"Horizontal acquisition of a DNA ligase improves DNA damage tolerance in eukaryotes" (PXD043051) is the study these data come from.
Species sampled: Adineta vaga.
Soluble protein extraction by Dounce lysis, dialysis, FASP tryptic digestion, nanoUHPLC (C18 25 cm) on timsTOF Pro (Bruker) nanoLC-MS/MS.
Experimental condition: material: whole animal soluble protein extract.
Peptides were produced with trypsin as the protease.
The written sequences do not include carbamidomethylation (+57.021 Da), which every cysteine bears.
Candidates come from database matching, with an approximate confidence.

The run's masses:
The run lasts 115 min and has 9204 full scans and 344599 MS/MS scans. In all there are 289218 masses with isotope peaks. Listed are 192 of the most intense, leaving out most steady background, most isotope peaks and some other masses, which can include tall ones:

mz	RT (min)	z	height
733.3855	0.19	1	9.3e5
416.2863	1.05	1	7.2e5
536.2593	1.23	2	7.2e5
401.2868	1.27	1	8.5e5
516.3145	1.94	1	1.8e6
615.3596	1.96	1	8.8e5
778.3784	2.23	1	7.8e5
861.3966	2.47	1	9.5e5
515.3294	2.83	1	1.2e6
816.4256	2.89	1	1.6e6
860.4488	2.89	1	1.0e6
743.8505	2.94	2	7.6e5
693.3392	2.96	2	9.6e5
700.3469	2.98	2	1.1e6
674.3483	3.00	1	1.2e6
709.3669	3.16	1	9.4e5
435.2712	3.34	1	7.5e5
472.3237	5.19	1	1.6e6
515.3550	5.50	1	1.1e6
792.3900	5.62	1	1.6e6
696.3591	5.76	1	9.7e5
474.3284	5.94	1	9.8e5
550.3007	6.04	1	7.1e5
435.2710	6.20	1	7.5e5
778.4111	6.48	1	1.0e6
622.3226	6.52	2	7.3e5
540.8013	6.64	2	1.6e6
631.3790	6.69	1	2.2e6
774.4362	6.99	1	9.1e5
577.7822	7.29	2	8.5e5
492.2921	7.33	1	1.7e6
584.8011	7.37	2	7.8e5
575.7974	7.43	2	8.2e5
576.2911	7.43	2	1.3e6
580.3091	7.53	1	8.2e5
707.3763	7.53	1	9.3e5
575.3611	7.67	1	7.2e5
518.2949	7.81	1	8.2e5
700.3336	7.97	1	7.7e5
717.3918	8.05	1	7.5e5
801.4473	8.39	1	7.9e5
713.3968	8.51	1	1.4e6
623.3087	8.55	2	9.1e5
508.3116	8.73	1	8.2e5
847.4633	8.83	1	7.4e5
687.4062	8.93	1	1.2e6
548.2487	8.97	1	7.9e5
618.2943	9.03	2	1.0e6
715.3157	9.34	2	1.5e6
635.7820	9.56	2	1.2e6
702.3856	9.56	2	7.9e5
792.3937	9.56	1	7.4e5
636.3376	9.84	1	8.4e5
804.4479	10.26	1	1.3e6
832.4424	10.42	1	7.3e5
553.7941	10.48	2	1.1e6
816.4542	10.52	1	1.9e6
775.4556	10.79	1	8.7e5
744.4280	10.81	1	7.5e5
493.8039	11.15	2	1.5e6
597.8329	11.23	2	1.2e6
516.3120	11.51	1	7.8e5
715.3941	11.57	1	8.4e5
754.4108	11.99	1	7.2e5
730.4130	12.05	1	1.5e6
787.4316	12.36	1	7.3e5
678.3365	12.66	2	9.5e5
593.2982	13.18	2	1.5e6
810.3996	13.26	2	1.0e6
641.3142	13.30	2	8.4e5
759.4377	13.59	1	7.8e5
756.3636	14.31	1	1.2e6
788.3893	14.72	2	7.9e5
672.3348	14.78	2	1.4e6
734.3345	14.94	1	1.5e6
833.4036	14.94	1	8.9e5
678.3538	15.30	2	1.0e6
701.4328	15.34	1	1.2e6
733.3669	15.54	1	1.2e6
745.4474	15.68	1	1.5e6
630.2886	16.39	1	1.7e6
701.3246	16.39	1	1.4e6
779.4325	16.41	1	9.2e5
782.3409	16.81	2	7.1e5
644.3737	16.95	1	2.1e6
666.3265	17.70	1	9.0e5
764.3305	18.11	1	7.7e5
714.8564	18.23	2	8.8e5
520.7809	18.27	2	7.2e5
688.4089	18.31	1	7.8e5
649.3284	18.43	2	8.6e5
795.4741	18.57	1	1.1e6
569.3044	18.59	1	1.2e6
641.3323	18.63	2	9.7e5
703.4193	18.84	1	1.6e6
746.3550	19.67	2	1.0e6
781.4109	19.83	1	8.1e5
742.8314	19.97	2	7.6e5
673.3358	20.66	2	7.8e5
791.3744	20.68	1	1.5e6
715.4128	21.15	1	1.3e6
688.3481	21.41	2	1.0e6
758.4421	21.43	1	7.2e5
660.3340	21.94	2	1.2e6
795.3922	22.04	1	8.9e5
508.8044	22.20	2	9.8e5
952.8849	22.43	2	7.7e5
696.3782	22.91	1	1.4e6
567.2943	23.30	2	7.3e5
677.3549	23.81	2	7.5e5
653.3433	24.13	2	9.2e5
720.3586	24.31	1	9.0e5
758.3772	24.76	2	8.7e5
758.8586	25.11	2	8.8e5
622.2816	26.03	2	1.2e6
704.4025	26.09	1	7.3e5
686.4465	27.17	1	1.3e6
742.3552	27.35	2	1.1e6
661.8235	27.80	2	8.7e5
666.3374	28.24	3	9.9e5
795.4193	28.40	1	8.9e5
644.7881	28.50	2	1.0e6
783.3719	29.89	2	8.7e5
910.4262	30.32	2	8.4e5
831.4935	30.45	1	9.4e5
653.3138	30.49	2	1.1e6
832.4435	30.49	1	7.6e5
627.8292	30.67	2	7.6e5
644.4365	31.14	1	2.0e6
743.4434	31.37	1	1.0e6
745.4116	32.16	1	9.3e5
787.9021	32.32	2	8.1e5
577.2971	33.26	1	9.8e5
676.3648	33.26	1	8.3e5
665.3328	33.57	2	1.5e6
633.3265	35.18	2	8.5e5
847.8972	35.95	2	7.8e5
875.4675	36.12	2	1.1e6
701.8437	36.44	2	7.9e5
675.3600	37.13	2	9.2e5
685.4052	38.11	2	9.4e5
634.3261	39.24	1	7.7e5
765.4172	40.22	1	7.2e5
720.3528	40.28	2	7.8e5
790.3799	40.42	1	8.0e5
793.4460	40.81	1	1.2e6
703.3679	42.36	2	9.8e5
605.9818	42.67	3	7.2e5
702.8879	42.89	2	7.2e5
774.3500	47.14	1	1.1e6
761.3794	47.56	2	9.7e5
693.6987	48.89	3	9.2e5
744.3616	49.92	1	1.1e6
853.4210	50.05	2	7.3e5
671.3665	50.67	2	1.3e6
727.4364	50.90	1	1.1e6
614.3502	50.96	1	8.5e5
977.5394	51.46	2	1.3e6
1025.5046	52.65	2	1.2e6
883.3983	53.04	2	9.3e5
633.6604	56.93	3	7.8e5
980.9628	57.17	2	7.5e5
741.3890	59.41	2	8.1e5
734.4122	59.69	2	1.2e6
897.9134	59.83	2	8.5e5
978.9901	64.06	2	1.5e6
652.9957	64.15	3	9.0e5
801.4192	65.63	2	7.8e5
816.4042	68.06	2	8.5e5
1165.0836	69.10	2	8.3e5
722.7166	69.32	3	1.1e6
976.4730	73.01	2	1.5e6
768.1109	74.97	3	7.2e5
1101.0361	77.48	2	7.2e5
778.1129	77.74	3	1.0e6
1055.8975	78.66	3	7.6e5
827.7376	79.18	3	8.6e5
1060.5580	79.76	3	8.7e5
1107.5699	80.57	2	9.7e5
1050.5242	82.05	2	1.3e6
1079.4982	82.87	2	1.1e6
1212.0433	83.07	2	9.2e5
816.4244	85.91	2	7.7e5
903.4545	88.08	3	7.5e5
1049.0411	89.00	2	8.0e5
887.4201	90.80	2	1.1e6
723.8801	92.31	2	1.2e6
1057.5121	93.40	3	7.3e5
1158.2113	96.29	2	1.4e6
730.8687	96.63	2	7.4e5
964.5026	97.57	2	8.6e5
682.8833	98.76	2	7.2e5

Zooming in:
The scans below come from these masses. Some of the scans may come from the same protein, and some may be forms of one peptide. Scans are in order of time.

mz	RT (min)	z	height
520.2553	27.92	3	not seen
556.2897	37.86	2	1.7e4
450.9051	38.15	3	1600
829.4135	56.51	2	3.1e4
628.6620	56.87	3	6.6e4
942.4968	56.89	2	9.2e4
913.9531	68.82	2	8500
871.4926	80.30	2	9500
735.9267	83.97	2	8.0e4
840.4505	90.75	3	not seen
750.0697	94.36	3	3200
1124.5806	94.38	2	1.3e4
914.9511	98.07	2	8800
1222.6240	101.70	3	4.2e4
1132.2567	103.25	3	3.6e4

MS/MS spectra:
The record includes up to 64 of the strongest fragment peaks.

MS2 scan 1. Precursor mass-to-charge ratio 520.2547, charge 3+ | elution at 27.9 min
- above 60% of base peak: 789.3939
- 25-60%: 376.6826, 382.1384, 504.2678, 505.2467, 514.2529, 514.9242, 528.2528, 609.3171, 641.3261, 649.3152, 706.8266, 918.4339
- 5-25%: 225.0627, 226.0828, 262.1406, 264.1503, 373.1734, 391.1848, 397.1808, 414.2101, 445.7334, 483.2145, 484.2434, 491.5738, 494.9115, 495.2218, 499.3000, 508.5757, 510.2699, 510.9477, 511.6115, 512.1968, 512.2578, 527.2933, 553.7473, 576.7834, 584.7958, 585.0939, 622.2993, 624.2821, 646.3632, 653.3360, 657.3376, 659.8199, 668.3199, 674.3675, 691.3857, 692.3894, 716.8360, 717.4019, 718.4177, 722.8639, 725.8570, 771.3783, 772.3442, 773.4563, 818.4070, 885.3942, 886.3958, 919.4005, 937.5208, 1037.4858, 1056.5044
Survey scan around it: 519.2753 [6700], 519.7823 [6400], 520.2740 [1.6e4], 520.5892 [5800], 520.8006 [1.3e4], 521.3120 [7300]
Labelled peaks: [(262.1406, "y2"), (264.1503, "b4²⁺"), (373.1734, "y3-H2O"), (376.6826, "y6-H2O²⁺"), (382.1384, "int(DEH)"), (391.1848, "y3"), (397.1808, "b3-NH3"), (414.2101, "b3"), (495.2218, "int(DEHI)"), (499.3000, "a4"), (504.2678, "y4"), (510.2699, "b4-NH3"), (514.2529, "p-H2O³⁺"), (527.2933, "b4"), (528.2528, "b8²⁺"), (584.7958, "b9²⁺"), (641.3261, "y5"), (649.3152, "b10²⁺"), (657.3376, "b5-NH3"), (674.3675, "b5"), (706.8266, "b11²⁺"), (771.3783, "b6-H2O"), (789.3939, "b6"), (885.3942, "y7"), (918.4339, "b7"), (1037.4858, "b8-H2O")]
Peptide call: QRELFDEHIEDK
Estimated confidence: 0.99
Other possibilities: n/a
From: Thioredoxin-like fold domain-containing protein (EDS130_LOCUS9303, A0A815A3J7, Adineta ricciae)

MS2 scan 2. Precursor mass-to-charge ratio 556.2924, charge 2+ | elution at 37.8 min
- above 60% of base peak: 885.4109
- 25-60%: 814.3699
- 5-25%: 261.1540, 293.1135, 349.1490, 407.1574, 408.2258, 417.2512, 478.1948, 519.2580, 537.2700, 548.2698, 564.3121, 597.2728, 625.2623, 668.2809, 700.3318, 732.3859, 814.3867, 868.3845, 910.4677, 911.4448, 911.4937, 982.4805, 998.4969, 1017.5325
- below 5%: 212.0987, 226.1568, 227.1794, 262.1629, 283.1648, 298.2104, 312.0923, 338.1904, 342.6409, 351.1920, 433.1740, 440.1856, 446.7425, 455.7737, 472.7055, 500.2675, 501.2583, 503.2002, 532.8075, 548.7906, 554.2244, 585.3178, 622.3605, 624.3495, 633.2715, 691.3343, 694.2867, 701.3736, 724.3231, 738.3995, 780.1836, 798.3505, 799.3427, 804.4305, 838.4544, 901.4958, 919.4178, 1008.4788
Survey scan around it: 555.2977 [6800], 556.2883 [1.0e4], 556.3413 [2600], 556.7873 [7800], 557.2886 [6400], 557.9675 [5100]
Labelled peaks: [(227.1794, "b2"), (261.1540, "y2"), (293.1135, "int(YE)"), (298.2104, "b3"), (349.1490, "int(ANY)"), (407.1574, "int(NYE)"), (408.2258, "y3"), (440.1856, "int(YEF)"), (478.1948, "int(ANYE)"), (519.2580, "y4-H2O"), (537.2700, "y4"), (554.2244, "int(NYEF)"), (700.3318, "y5"), (814.3699, "y6"), (868.3845, "y7-NH3"), (885.4109, "y7"), (998.4969, "y8")]
Peptide call: LIANYEFNK
Estimated confidence: 0.99
Other possibilities: n/a
From: ATPase AAA-type core domain-containing protein (EDS130_LOCUS9871, A0A813ZSM5, Adineta ricciae)

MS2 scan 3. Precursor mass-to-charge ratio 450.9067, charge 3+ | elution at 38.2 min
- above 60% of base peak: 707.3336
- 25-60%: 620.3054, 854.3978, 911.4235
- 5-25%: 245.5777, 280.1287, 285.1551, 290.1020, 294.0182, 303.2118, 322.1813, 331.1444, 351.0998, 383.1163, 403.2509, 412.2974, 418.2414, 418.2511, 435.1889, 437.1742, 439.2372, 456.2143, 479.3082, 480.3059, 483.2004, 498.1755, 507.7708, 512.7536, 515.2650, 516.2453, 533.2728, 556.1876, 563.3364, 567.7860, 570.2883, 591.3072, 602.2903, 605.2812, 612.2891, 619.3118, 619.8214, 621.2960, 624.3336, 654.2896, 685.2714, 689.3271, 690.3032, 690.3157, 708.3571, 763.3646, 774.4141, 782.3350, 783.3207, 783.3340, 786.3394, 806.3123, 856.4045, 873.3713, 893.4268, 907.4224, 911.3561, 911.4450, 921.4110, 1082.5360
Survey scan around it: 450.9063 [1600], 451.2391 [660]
Labelled peaks: [(303.2118, "y2"), (418.2414, "y3"), (456.2143, "y8²⁺"), (512.7536, "y9²⁺"), (515.2650, "y4-H2O"), (516.2453, "y4-NH3"), (533.2728, "y4"), (602.2903, "y5-H2O"), (619.3118, "y12²⁺"), (620.3054, "y5"), (689.3271, "y6-H2O"), (690.3032, "y6-NH3"), (707.3336, "y6"), (854.3978, "y7"), (893.4268, "y8-H2O"), (911.4235, "y8")]
Peptide call: LGVGIGFSSDDRK
Estimated confidence: 0.99
Other possibilities: n/a
From: SCP domain-containing protein (EDS130_LOCUS42416, A0A815SZK2, Adineta ricciae)

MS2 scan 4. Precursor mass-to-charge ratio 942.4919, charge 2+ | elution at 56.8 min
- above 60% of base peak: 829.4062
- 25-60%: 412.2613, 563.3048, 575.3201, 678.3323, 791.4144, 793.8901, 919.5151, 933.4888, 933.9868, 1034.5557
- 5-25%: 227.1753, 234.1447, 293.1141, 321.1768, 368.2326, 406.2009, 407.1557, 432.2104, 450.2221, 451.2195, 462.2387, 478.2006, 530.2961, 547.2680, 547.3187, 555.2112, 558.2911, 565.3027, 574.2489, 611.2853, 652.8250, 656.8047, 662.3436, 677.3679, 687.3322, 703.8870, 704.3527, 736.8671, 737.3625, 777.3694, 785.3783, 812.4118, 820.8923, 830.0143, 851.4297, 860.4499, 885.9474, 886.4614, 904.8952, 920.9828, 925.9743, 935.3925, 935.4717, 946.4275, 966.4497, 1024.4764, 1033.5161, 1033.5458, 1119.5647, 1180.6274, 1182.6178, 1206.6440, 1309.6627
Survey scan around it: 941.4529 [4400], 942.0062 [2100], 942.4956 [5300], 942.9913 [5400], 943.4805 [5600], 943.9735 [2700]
Relative to scan 2, the neutral mass is about 772.40 Da heavier. Shared peaks include scan 2's b2. Shifted by that mass: that scan's y2 to 1033.5458 (y9 here), y3 to 1180.6274 (y10 here), y4 to 1309.6627 (y11 here).
Labelled peaks: [(227.1753, "b2"), (234.1447, "y2"), (293.1141, "int(YE)"), (321.1768, "y3"), (407.1557, "int(NYE)"), (412.2613, "b4"), (432.2104, "y4-H2O"), (450.2221, "y4"), (558.2911, "b5-NH3"), (563.3048, "y5"), (575.3201, "b5"), (652.8250, "b11-NH3²⁺"), (678.3323, "y6"), (687.3322, "b6-NH3"), (704.3527, "b6"), (736.8671, "y12²⁺"), (737.3625, "y12²⁺ isotope"), (785.3783, "y13-NH3²⁺"), (791.4144, "y7"), (793.8901, "y13²⁺"), (820.8923, "y14-NH3²⁺"), (829.4062, "y14²⁺"), (851.4297, "b7"), (885.9474, "y15²⁺"), (919.5151, "y8"), (933.4888, "p-H2O²⁺"), (933.9868, "p-NH3²⁺"), (1033.5458, "y9"), (1180.6274, "y10"), (1206.6440, "b10"), (1309.6627, "y11")]
Peptide call: LIANYEFNKLDLESSK
Estimated confidence: 0.65
Other possibilities: LIANYEFNKLDIESSK [0.35]
The sequence fits with Ile and with Leu.
From: ATPase AAA-type core domain-containing protein (EDS130_LOCUS9871, A0A813ZSM5, Adineta ricciae)

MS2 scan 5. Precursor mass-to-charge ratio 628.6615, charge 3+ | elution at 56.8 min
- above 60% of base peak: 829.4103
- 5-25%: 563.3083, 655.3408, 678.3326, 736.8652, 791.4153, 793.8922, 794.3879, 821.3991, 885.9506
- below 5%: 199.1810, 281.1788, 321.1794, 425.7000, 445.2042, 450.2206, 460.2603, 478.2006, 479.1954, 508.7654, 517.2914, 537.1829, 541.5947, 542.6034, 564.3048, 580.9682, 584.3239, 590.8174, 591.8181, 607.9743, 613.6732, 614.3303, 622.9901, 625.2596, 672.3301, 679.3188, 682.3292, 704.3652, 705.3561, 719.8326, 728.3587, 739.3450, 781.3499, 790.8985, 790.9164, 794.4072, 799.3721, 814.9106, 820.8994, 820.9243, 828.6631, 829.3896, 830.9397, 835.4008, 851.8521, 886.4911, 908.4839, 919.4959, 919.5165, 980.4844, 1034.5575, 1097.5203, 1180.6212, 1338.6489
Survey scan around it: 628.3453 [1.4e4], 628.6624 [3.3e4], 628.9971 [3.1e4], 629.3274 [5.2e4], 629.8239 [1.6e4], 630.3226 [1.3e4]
Labelled peaks: [(199.1810, "a2"), (321.1794, "y3"), (450.2206, "y4"), (460.2603, "y8²⁺"), (508.7654, "y9-NH3²⁺"), (563.3083, "y5"), (590.8174, "y10²⁺"), (622.9901, "p-NH3³⁺"), (655.3408, "y11²⁺"), (678.3326, "y6"), (704.3652, "b6"), (728.3587, "y12-NH3²⁺"), (736.8652, "y12²⁺"), (791.4153, "y7"), (793.8922, "y13²⁺"), (820.8994, "y14-NH3²⁺"), (829.4103, "y14²⁺"), (885.9506, "y15²⁺"), (919.5165, "y8"), (1180.6212, "y10")]
Peptide call: LIANYEFNKLDLESSK
Estimated confidence: 0.65
Other possibilities: LIANYEFNKLDIESSK [0.35]
The sequence fits with Ile and with Leu.
From: ATPase AAA-type core domain-containing protein (EDS130_LOCUS9871, A0A813ZSM5, Adineta ricciae)

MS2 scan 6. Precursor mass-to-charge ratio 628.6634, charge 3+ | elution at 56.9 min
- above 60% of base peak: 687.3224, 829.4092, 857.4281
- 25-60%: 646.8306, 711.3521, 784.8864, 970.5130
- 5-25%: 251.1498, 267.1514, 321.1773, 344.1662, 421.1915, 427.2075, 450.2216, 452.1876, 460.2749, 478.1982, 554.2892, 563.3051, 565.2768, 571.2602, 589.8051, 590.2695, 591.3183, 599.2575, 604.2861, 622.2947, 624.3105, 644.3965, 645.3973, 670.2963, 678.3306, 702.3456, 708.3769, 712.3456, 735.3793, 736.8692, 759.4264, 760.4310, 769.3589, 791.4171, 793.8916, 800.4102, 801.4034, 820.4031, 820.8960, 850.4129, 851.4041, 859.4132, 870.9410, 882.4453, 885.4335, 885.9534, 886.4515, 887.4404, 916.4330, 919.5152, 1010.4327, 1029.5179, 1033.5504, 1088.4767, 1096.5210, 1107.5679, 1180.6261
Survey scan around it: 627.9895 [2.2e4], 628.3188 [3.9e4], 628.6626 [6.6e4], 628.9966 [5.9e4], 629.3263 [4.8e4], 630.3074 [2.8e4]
Labelled peaks: [(321.1773, "y3"), (450.2216, "y4"), (478.1982, "int(ANYE)"), (563.3051, "y5"), (646.8306, "y11-NH3²⁺"), (678.3306, "y6"), (736.8692, "y12²⁺"), (784.8864, "y13-H2O²⁺"), (791.4171, "y7"), (793.8916, "y13²⁺"), (820.4031, "y14-H2O²⁺"), (820.8960, "y14-NH3²⁺"), (829.4092, "y14²⁺"), (885.9534, "y15²⁺"), (886.4515, "y15²⁺ isotope"), (919.5152, "y8"), (1033.5504, "y9"), (1180.6261, "y10")]
Peptide call: LIANYEFNKLDLESSK
Estimated confidence: 0.65
Other possibilities: LIANYEFNKLDIESSK [0.35]
The sequence fits with Ile and with Leu.
From: ATPase AAA-type core domain-containing protein (EDS130_LOCUS9871, A0A813ZSM5, Adineta ricciae)

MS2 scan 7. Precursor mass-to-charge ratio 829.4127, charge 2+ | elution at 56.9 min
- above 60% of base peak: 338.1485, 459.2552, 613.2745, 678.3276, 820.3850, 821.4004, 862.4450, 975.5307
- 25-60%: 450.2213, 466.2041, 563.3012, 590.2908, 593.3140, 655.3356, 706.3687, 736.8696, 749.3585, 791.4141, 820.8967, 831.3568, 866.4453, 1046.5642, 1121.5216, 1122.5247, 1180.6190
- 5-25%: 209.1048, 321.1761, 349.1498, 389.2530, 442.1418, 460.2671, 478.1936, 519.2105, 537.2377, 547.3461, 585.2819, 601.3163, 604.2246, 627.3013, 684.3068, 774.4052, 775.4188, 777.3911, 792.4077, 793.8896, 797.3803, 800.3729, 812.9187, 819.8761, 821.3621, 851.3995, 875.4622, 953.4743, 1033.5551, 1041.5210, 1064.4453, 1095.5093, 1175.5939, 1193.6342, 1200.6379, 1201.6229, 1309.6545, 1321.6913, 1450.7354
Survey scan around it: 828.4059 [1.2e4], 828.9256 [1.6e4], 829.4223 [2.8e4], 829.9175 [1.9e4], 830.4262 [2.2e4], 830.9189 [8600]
Labelled peaks: [(321.1761, "y3"), (349.1498, "b3"), (450.2213, "y4"), (478.1936, "b4"), (563.3012, "y5"), (655.3356, "y11²⁺"), (678.3276, "y6"), (736.8696, "y12²⁺"), (791.4141, "y7"), (793.8896, "y13²⁺"), (820.8967, "p-NH3²⁺"), (821.4004, "p-NH3²⁺ isotope"), (1033.5551, "y9"), (1095.5093, "b9"), (1180.6190, "y10"), (1309.6545, "y11")]
Peptide call: ANYEFNKLDLESSK
Estimated confidence: 0.70
Other possibilities: ANYEFNKLDIESSK [0.30]
The sequence fits with Ile and with Leu.
From: ATPase AAA-type core domain-containing protein (EDS130_LOCUS9871, A0A813ZSM5, Adineta ricciae)

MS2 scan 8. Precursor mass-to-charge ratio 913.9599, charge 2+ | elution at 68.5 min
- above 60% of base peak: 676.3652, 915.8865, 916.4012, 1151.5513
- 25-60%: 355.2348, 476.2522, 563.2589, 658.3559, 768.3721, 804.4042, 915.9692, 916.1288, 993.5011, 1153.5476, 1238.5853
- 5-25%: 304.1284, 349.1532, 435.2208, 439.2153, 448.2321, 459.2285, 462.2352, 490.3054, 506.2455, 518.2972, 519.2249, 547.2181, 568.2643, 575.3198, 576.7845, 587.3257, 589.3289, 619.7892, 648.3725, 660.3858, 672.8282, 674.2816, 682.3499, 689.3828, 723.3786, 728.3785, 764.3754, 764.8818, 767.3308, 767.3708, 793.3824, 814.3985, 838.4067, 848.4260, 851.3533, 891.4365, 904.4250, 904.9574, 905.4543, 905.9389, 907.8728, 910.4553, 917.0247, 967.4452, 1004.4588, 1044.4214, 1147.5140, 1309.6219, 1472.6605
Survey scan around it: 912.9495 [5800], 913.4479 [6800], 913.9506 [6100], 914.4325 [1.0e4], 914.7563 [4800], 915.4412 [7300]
Labelled peaks: [(355.2348, "b3"), (435.2208, "int(IYAS)"), (448.2321, "y3"), (476.2522, "int(QIYA)"), (518.2972, "b4"), (563.2589, "y4"), (589.3289, "b5"), (619.7892, "y11²⁺"), (648.3725, "a6"), (658.3559, "b6-H2O"), (676.3652, "b6"), (793.3824, "y14²⁺"), (804.4042, "y7"), (848.4260, "y15-H2O²⁺"), (891.4365, "y8"), (904.9574, "p-H2O²⁺"), (905.4543, "p-NH3²⁺"), (1151.5513, "b11"), (1238.5853, "y11"), (1309.6219, "y12"), (1472.6605, "y13")]
Peptide call: LQIYASPYSGAIDCLR
Estimated confidence: 0.99
Other possibilities: n/a
From: Mitoferrin-2 (OKA104_LOCUS17088, A0A818ZX36, Adineta steineri)

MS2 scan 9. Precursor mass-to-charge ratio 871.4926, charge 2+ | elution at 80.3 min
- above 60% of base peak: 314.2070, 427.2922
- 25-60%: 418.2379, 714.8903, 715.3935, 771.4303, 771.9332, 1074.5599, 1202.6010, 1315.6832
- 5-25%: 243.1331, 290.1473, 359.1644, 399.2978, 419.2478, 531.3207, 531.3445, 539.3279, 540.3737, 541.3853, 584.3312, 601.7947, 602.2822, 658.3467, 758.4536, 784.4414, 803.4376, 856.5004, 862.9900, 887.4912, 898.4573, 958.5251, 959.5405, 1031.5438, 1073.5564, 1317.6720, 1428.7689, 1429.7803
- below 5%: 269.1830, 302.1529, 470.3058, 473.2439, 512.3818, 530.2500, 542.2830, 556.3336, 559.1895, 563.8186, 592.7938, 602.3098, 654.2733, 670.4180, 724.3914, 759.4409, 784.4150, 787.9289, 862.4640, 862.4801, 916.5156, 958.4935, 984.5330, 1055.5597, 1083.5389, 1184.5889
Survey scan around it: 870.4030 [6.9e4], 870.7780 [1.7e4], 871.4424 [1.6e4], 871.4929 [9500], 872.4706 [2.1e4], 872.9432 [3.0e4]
Labelled peaks: [(243.1331, "int(IE)"), (290.1473, "y2"), (314.2070, "b3"), (399.2978, "a4"), (418.2379, "y3"), (427.2922, "b4"), (512.3818, "a5"), (531.3207, "y4"), (540.3737, "b5"), (592.7938, "y10-H2O²⁺"), (601.7947, "y10²⁺"), (658.3467, "y11²⁺"), (714.8903, "y12²⁺"), (715.3935, "y12²⁺ isotope"), (758.4536, "y6"), (771.4303, "y13²⁺"), (771.9332, "y13²⁺ isotope"), (784.4414, "b7"), (862.4801, "p-H2O²⁺"), (862.9900, "p-NH3²⁺"), (887.4912, "y7"), (958.5251, "y8"), (984.5330, "b9"), (1055.5597, "y9-H2O"), (1073.5564, "y9"), (1074.5599, "y9 isotope"), (1184.5889, "y10-H2O"), (1202.6010, "y10"), (1315.6832, "y11"), (1428.7689, "y12"), (1429.7803, "y12 isotope")]
Peptide call: SILIIEDAENIIKDR
Estimated confidence: 0.99
Other possibilities: n/a
From: ATPase AAA-type core domain-containing protein (EDS130_LOCUS9871, A0A813ZSM5, Adineta ricciae)

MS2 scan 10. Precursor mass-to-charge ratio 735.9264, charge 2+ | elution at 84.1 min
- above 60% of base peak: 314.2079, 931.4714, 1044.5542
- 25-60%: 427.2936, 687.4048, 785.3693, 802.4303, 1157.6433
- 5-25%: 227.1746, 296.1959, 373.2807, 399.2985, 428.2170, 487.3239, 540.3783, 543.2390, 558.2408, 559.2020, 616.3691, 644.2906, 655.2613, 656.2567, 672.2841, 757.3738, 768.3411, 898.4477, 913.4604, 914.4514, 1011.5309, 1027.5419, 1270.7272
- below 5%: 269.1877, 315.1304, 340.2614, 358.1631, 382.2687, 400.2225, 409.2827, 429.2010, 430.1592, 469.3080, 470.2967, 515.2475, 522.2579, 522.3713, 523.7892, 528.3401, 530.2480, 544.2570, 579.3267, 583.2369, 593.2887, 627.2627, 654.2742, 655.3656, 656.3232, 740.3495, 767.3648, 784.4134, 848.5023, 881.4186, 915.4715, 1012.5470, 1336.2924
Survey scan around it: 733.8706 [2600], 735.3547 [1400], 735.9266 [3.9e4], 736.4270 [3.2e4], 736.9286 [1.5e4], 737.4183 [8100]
Against scan 9, the neutral mass is about 271.13 Da lighter. Recurring here: scan 9's b3, b4 and b5. Moved by the same mass: scan 9's y6 to 487.3239 (y4 here), y7 to 616.3691 (y5 here), y8 to 687.4048 (y6 here), y9 to 802.4303 (y7 here), y10 to 931.4714 (y8 here).
Labelled peaks: [(227.1746, "int(IL)"), (296.1959, "b3-H2O"), (314.2079, "b3"), (315.1304, "int(AEN)"), (340.2614, "int(ILI)"), (358.1631, "int(IED)"), (373.2807, "y3"), (399.2985, "a4"), (409.2827, "b4-H2O"), (427.2936, "b4"), (428.2170, "int(AENI)"), (429.2010, "int(IEDA)"), (430.1592, "int(DAEN)"), (470.2967, "y4-NH3"), (487.3239, "y4"), (522.3713, "b5-H2O"), (540.3783, "b5"), (579.3267, "y10²⁺"), (616.3691, "y5"), (687.4048, "y6"), (784.4134, "y7-H2O"), (802.4303, "y7"), (913.4604, "y8-H2O"), (914.4514, "y8-NH3"), (931.4714, "y8"), (1027.5419, "y9-NH3"), (1044.5542, "y9"), (1157.6433, "y10"), (1270.7272, "y11")]
Peptide call: SILIIEDAENIIK
Estimated confidence: 0.99
Other possibilities: n/a
From: ATPase AAA-type core domain-containing protein (EDS130_LOCUS9871, A0A813ZSM5, Adineta ricciae)

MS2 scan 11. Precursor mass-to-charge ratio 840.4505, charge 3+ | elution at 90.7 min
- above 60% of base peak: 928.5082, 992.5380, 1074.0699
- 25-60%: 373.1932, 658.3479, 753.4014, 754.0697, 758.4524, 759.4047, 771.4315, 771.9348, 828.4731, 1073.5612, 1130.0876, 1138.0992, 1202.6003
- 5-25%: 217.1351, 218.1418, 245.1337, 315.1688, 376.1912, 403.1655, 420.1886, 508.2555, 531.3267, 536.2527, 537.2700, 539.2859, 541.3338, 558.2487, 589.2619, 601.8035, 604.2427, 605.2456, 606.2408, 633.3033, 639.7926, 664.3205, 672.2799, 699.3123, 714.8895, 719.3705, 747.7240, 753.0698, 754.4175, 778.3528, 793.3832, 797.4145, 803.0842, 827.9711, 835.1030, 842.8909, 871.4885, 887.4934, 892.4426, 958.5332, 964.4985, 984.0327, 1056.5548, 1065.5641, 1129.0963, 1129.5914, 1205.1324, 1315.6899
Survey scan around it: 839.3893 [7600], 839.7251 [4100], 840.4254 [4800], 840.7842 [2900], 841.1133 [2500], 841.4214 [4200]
Compared with scan 9, this peptide measures about 777.36 Da heavier. Shared peaks include that scan's y8, y9, y10, y10²⁺, y11, y11²⁺, y12²⁺ and y13²⁺.
Labelled peaks: [(217.1351, "a2"), (245.1337, "b2"), (315.1688, "int(NSI)"), (373.1932, "b3"), (420.1886, "int(QYQ)"), (508.2555, "a4"), (531.3267, "y4"), (536.2527, "b4"), (601.8035, "y10²⁺"), (658.3479, "y11²⁺"), (664.3205, "b5"), (714.8895, "y12²⁺"), (758.4524, "y6"), (771.4315, "y13²⁺"), (771.9348, "y13²⁺ isotope"), (778.3528, "b6"), (827.9711, "y14²⁺"), (828.4731, "y14²⁺ isotope"), (871.4885, "y15²⁺"), (887.4934, "y7"), (928.5082, "y16²⁺"), (958.5332, "y8"), (984.0327, "y17-NH3²⁺"), (992.5380, "y17²⁺"), (1065.5641, "y18-NH3²⁺"), (1073.5612, "y9"), (1074.0699, "y18²⁺"), (1129.0963, "y19-H2O²⁺"), (1129.5914, "y19-NH3²⁺"), (1130.0876, "y19-NH3²⁺ isotope"), (1138.0992, "y19²⁺"), (1202.6003, "y10"), (1315.6899, "y11")]
Peptide call: LMQYQNSILIIEDAENIIKDR
Estimated confidence: 0.99
Other possibilities: n/a
From: ATPase AAA-type core domain-containing protein (EDS130_LOCUS9871, A0A813ZSM5, Adineta ricciae)

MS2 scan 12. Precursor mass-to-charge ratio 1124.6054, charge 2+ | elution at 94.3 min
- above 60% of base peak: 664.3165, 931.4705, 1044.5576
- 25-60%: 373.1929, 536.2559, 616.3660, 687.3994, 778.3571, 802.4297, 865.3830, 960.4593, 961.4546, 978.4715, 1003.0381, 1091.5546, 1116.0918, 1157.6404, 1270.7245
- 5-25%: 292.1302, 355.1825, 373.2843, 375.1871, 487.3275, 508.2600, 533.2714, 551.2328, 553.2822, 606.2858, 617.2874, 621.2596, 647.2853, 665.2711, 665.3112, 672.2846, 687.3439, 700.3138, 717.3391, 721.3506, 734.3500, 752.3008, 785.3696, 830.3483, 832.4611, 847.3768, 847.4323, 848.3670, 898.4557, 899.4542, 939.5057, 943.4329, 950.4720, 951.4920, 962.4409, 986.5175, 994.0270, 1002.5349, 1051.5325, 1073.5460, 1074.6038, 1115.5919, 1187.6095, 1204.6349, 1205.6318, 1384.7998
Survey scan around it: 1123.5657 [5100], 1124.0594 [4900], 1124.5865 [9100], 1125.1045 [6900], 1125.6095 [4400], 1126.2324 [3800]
Relative to scan 11, the neutral mass is about 271.13 Da lighter. Recurring here: that scan's b3, b4, b5 and b6. Shifted by that mass: that scan's y6 to 487.3275 (y4 here), y7 to 616.3660 (y5 here), y8 to 687.3994 (y6 here), y9 to 802.4297 (y7 here), y10 to 931.4705 (y8 here).
Labelled peaks: [(292.1302, "int(QY)"), (355.1825, "b3-H2O"), (373.1929, "b3"), (373.2843, "y3"), (487.3275, "y4"), (508.2600, "a4"), (536.2559, "b4"), (616.3660, "y5"), (647.2853, "b5-NH3"), (664.3165, "b5"), (687.3994, "y6"), (778.3571, "b6"), (802.4297, "y7"), (847.3768, "b7-H2O"), (848.3670, "b7-NH3"), (865.3830, "b7"), (931.4705, "y8"), (950.4720, "a8"), (960.4593, "b8-H2O"), (961.4546, "b8-NH3"), (978.4715, "b8"), (994.0270, "y17-NH3²⁺"), (1002.5349, "y17²⁺"), (1044.5576, "y9"), (1073.5460, "b9-H2O"), (1091.5546, "b9"), (1115.5919, "p-H2O²⁺"), (1116.0918, "p-NH3²⁺"), (1157.6404, "y10"), (1187.6095, "b10-NH3"), (1204.6349, "b10"), (1205.6318, "b10 isotope"), (1270.7245, "y11")]
Peptide call: LMQYQNSILIIEDAENIIK
Estimated confidence: 0.99
Other possibilities: n/a
From: ATPase AAA-type core domain-containing protein (EDS130_LOCUS9871, A0A813ZSM5, Adineta ricciae)

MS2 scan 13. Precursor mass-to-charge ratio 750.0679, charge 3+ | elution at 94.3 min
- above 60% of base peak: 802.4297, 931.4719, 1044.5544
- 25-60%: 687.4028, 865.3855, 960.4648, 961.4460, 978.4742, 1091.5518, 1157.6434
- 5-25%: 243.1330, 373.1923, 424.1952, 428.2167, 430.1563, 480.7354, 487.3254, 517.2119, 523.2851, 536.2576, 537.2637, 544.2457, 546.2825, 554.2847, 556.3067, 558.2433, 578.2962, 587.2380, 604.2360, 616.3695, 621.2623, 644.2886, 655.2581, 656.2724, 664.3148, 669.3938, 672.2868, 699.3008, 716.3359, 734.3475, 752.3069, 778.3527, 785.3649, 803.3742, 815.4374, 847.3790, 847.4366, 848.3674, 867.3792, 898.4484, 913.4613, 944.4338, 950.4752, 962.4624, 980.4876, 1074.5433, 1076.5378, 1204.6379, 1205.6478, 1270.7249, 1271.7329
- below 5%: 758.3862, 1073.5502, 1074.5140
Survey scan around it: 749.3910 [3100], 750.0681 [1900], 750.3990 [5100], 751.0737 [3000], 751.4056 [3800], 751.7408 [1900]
Same neutral mass as scan 12, in a different charge state and at about the same time. The peaks in common include that scan's y4, y5, y6, y7, y8, y9, y10 and y11.
Labelled peaks: [(243.1330, "int(IE)"), (373.1923, "b3"), (428.2167, "int(AENI)"), (430.1563, "int(DAEN)"), (487.3254, "y4"), (536.2576, "b4"), (616.3695, "y5"), (664.3148, "b5"), (669.3938, "y6-H2O"), (687.4028, "y6"), (778.3527, "b6"), (802.4297, "y7"), (847.3790, "b7-H2O"), (848.3674, "b7-NH3"), (865.3855, "b7"), (913.4613, "y8-H2O"), (931.4719, "y8"), (950.4752, "a8"), (960.4648, "b8-H2O"), (961.4460, "b8-NH3"), (978.4742, "b8"), (1044.5544, "y9"), (1073.5502, "b9-H2O"), (1074.5433, "b9-NH3"), (1091.5518, "b9"), (1157.6434, "y10"), (1204.6379, "b10"), (1205.6478, "b10 isotope"), (1270.7249, "y11"), (1271.7329, "y11 isotope")]
Peptide call: LMQYQNSILIIEDAENIIK
Estimated confidence: 0.99
Other possibilities: n/a
From: ATPase AAA-type core domain-containing protein (EDS130_LOCUS9871, A0A813ZSM5, Adineta ricciae)

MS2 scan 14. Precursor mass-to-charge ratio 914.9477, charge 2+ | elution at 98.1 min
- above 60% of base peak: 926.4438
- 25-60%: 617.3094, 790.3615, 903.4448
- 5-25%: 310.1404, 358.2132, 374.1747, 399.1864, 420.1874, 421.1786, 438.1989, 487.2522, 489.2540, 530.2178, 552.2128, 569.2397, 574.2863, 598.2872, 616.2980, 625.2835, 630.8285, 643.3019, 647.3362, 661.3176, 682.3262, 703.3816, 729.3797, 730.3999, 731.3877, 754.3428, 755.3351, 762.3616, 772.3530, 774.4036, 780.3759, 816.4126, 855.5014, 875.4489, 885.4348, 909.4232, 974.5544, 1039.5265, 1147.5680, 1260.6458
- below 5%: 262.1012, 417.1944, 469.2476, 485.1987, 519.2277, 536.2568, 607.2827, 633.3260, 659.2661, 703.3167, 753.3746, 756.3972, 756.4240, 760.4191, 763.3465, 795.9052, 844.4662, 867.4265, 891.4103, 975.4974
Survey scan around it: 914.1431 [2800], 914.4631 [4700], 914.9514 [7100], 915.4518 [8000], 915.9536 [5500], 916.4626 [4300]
Labelled peaks: [(310.1404, "y2"), (358.2132, "int(FLP)"), (399.1864, "b4-H2O"), (417.1944, "b4"), (420.1874, "y3-H2O"), (438.1989, "y3"), (487.2522, "int(PEFL)"), (489.2540, "int(PFLM)"), (536.2568, "int(LMQY)"), (552.2128, "y4-NH3"), (569.2397, "y4"), (617.3094, "int(PFLMQ)"), (625.2835, "b6-H2O"), (682.3262, "y5"), (762.3616, "a7"), (772.3530, "b7-H2O"), (780.3759, "int(PFLMQY)"), (790.3615, "b7"), (875.4489, "a8"), (885.4348, "b8-H2O"), (903.4448, "b8"), (909.4232, "y7-NH3"), (926.4438, "y7"), (1039.5265, "y8"), (1147.5680, "b10"), (1260.6458, "b11")]
Peptide call: EISSPEFLPFLMQYQ
Estimated confidence: 0.99
Other possibilities: n/a
From: ATPase AAA-type core domain-containing protein (EDS130_LOCUS9871, A0A813ZSM5, Adineta ricciae)

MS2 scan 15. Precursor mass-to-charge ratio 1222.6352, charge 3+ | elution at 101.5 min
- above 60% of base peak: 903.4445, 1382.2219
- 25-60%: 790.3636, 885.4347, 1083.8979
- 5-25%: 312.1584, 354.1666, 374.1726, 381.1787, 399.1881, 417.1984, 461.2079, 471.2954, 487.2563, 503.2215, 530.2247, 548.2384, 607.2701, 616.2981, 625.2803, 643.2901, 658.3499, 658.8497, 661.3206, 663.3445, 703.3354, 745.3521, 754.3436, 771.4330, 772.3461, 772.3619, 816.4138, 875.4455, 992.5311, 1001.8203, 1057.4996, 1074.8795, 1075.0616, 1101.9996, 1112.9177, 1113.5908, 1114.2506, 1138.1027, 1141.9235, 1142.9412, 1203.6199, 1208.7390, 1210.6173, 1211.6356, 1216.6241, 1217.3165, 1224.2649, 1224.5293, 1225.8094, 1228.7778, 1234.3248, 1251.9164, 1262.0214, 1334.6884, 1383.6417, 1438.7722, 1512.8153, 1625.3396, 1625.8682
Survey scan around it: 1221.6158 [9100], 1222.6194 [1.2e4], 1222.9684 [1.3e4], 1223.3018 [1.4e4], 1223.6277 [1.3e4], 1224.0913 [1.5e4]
Against scan 11, this peptide measures about 1146.55 Da heavier. The peaks in common include that scan's y11²⁺, y13²⁺, y17²⁺ and y19²⁺.
Labelled peaks: [(312.1584, "b3-H2O"), (374.1726, "int(PEF)"), (399.1881, "b4-H2O"), (417.1984, "b4"), (471.2954, "int(LPFL)"), (487.2563, "int(PEFL)"), (625.2803, "b6-H2O"), (643.2901, "b6"), (658.3499, "y11²⁺"), (658.8497, "y11²⁺ isotope"), (771.4330, "y13²⁺"), (772.3461, "b7-H2O"), (790.3636, "b7"), (875.4455, "a8"), (885.4347, "b8-H2O"), (903.4445, "b8"), (992.5311, "y17²⁺"), (1112.9177, "y28³⁺"), (1138.1027, "y19²⁺"), (1141.9235, "y29³⁺"), (1203.6199, "y20²⁺"), (1216.6241, "p-H2O³⁺"), (1382.2219, "y23²⁺"), (1438.7722, "y24²⁺"), (1625.3396, "y27²⁺")]
Peptide call: EISSPEFLPFLMQYQNSILIIEDAENIIKDR
Estimated confidence: 0.90
Other possibilities: n/a
From: ATPase AAA-type core domain-containing protein (EDS130_LOCUS9871, A0A813ZSM5, Adineta ricciae)

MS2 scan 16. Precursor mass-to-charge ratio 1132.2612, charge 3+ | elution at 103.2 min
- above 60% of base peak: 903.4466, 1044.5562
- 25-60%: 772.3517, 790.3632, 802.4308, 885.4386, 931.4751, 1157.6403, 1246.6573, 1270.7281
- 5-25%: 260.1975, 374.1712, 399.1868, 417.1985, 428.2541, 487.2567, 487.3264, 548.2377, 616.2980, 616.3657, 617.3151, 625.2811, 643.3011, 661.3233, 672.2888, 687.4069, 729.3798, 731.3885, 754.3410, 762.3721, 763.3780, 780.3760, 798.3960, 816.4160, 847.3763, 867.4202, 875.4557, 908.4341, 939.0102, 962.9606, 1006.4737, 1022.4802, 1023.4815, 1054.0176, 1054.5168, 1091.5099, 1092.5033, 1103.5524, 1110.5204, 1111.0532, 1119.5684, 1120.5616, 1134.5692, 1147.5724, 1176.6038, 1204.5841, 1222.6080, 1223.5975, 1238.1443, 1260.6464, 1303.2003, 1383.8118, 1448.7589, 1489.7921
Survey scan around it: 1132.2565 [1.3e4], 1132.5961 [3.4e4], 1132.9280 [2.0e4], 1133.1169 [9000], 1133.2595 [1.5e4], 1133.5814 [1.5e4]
Compared with scan 15, this peptide measures about 271.12 Da lighter. The peaks in common include scan 15's b4, b6, b7 and b8. Moved by the same mass, divided by the ion's charge: scan 15's y23²⁺ to 1246.6573 (y21²⁺ here), y24²⁺ to 1303.2003 (y22²⁺ here), y27²⁺ to 1489.7921 (y25²⁺ here).
Labelled peaks: [(260.1975, "y2"), (374.1712, "int(PEF)"), (399.1868, "b4-H2O"), (417.1985, "b4"), (428.2541, "int(NSIL)"), (487.2567, "int(PEFL)"), (487.3264, "y4"), (616.3657, "y5"), (617.3151, "int(PFLMQ)"), (625.2811, "b6-H2O"), (643.3011, "b6"), (687.4069, "y6"), (762.3721, "a7"), (772.3517, "b7-H2O"), (780.3760, "int(PFLMQY)"), (790.3632, "b7"), (802.4308, "y7"), (875.4557, "a8"), (885.4386, "b8-H2O"), (903.4466, "b8"), (931.4751, "y8"), (1044.5562, "y9"), (1119.5684, "a10"), (1147.5724, "b10"), (1157.6403, "y10"), (1238.1443, "y21-NH3²⁺"), (1246.6573, "y21²⁺"), (1260.6464, "b11"), (1270.7281, "y11"), (1303.2003, "y22²⁺"), (1383.8118, "y12"), (1489.7921, "y25²⁺")]
Peptide call: EISSPEFLPFLMQYQNSILIIEDAENIIK
Estimated confidence: 0.99
Other possibilities: n/a
From: ATPase AAA-type core domain-containing protein (EDS130_LOCUS9871, A0A813ZSM5, Adineta ricciae)

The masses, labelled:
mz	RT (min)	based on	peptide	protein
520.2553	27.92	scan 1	QRELFDEHIEDK	Thioredoxin-like fold domain-containing protein (A0A815A3J7)
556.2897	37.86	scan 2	LIANYEFNK	ATPase AAA-type core domain-containing protein (A0A813ZSM5)
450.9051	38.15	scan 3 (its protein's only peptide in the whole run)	LGVGIGFSSDDRK	SCP domain-containing protein (A0A815SZK2) (rests on one peptide)
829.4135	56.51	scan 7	ANYEFNKLDLESSK (I or L uncertain)	ATPase AAA-type core domain-containing protein (A0A813ZSM5)
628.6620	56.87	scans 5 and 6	LIANYEFNKLDLESSK (I or L uncertain)	ATPase AAA-type core domain-containing protein (A0A813ZSM5)
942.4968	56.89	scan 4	LIANYEFNKLDLESSK (I or L uncertain)	ATPase AAA-type core domain-containing protein (A0A813ZSM5)
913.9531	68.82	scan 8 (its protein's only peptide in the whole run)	LQIYASPYSGAIDCLR	Mitoferrin-2 (A0A818ZX36) (rests on one peptide)
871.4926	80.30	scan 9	SILIIEDAENIIKDR	ATPase AAA-type core domain-containing protein (A0A813ZSM5)
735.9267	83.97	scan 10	SILIIEDAENIIK	ATPase AAA-type core domain-containing protein (A0A813ZSM5)
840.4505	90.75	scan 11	LMQYQNSILIIEDAENIIKDR	ATPase AAA-type core domain-containing protein (A0A813ZSM5)
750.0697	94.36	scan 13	LMQYQNSILIIEDAENIIK	ATPase AAA-type core domain-containing protein (A0A813ZSM5)
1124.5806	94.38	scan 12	LMQYQNSILIIEDAENIIK	ATPase AAA-type core domain-containing protein (A0A813ZSM5)
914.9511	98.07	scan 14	EISSPEFLPFLMQYQ	ATPase AAA-type core domain-containing protein (A0A813ZSM5)
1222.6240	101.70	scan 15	EISSPEFLPFLMQYQNSILIIEDAENIIKDR	ATPase AAA-type core domain-containing protein (A0A813ZSM5)
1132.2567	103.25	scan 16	EISSPEFLPFLMQYQNSILIIEDAENIIK	ATPase AAA-type core domain-containing protein (A0A813ZSM5)

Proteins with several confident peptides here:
- Scans 2, 4, 5, 6, 7, 9, 10, 11, 12, 13, 14, 15 and 16: 10 peptides of ATPase AAA-type core domain-containing protein (EDS130_LOCUS9871, A0A813ZSM5, Adineta ricciae). These scans cover residues 267-297 and 347-362 of its 415 residues.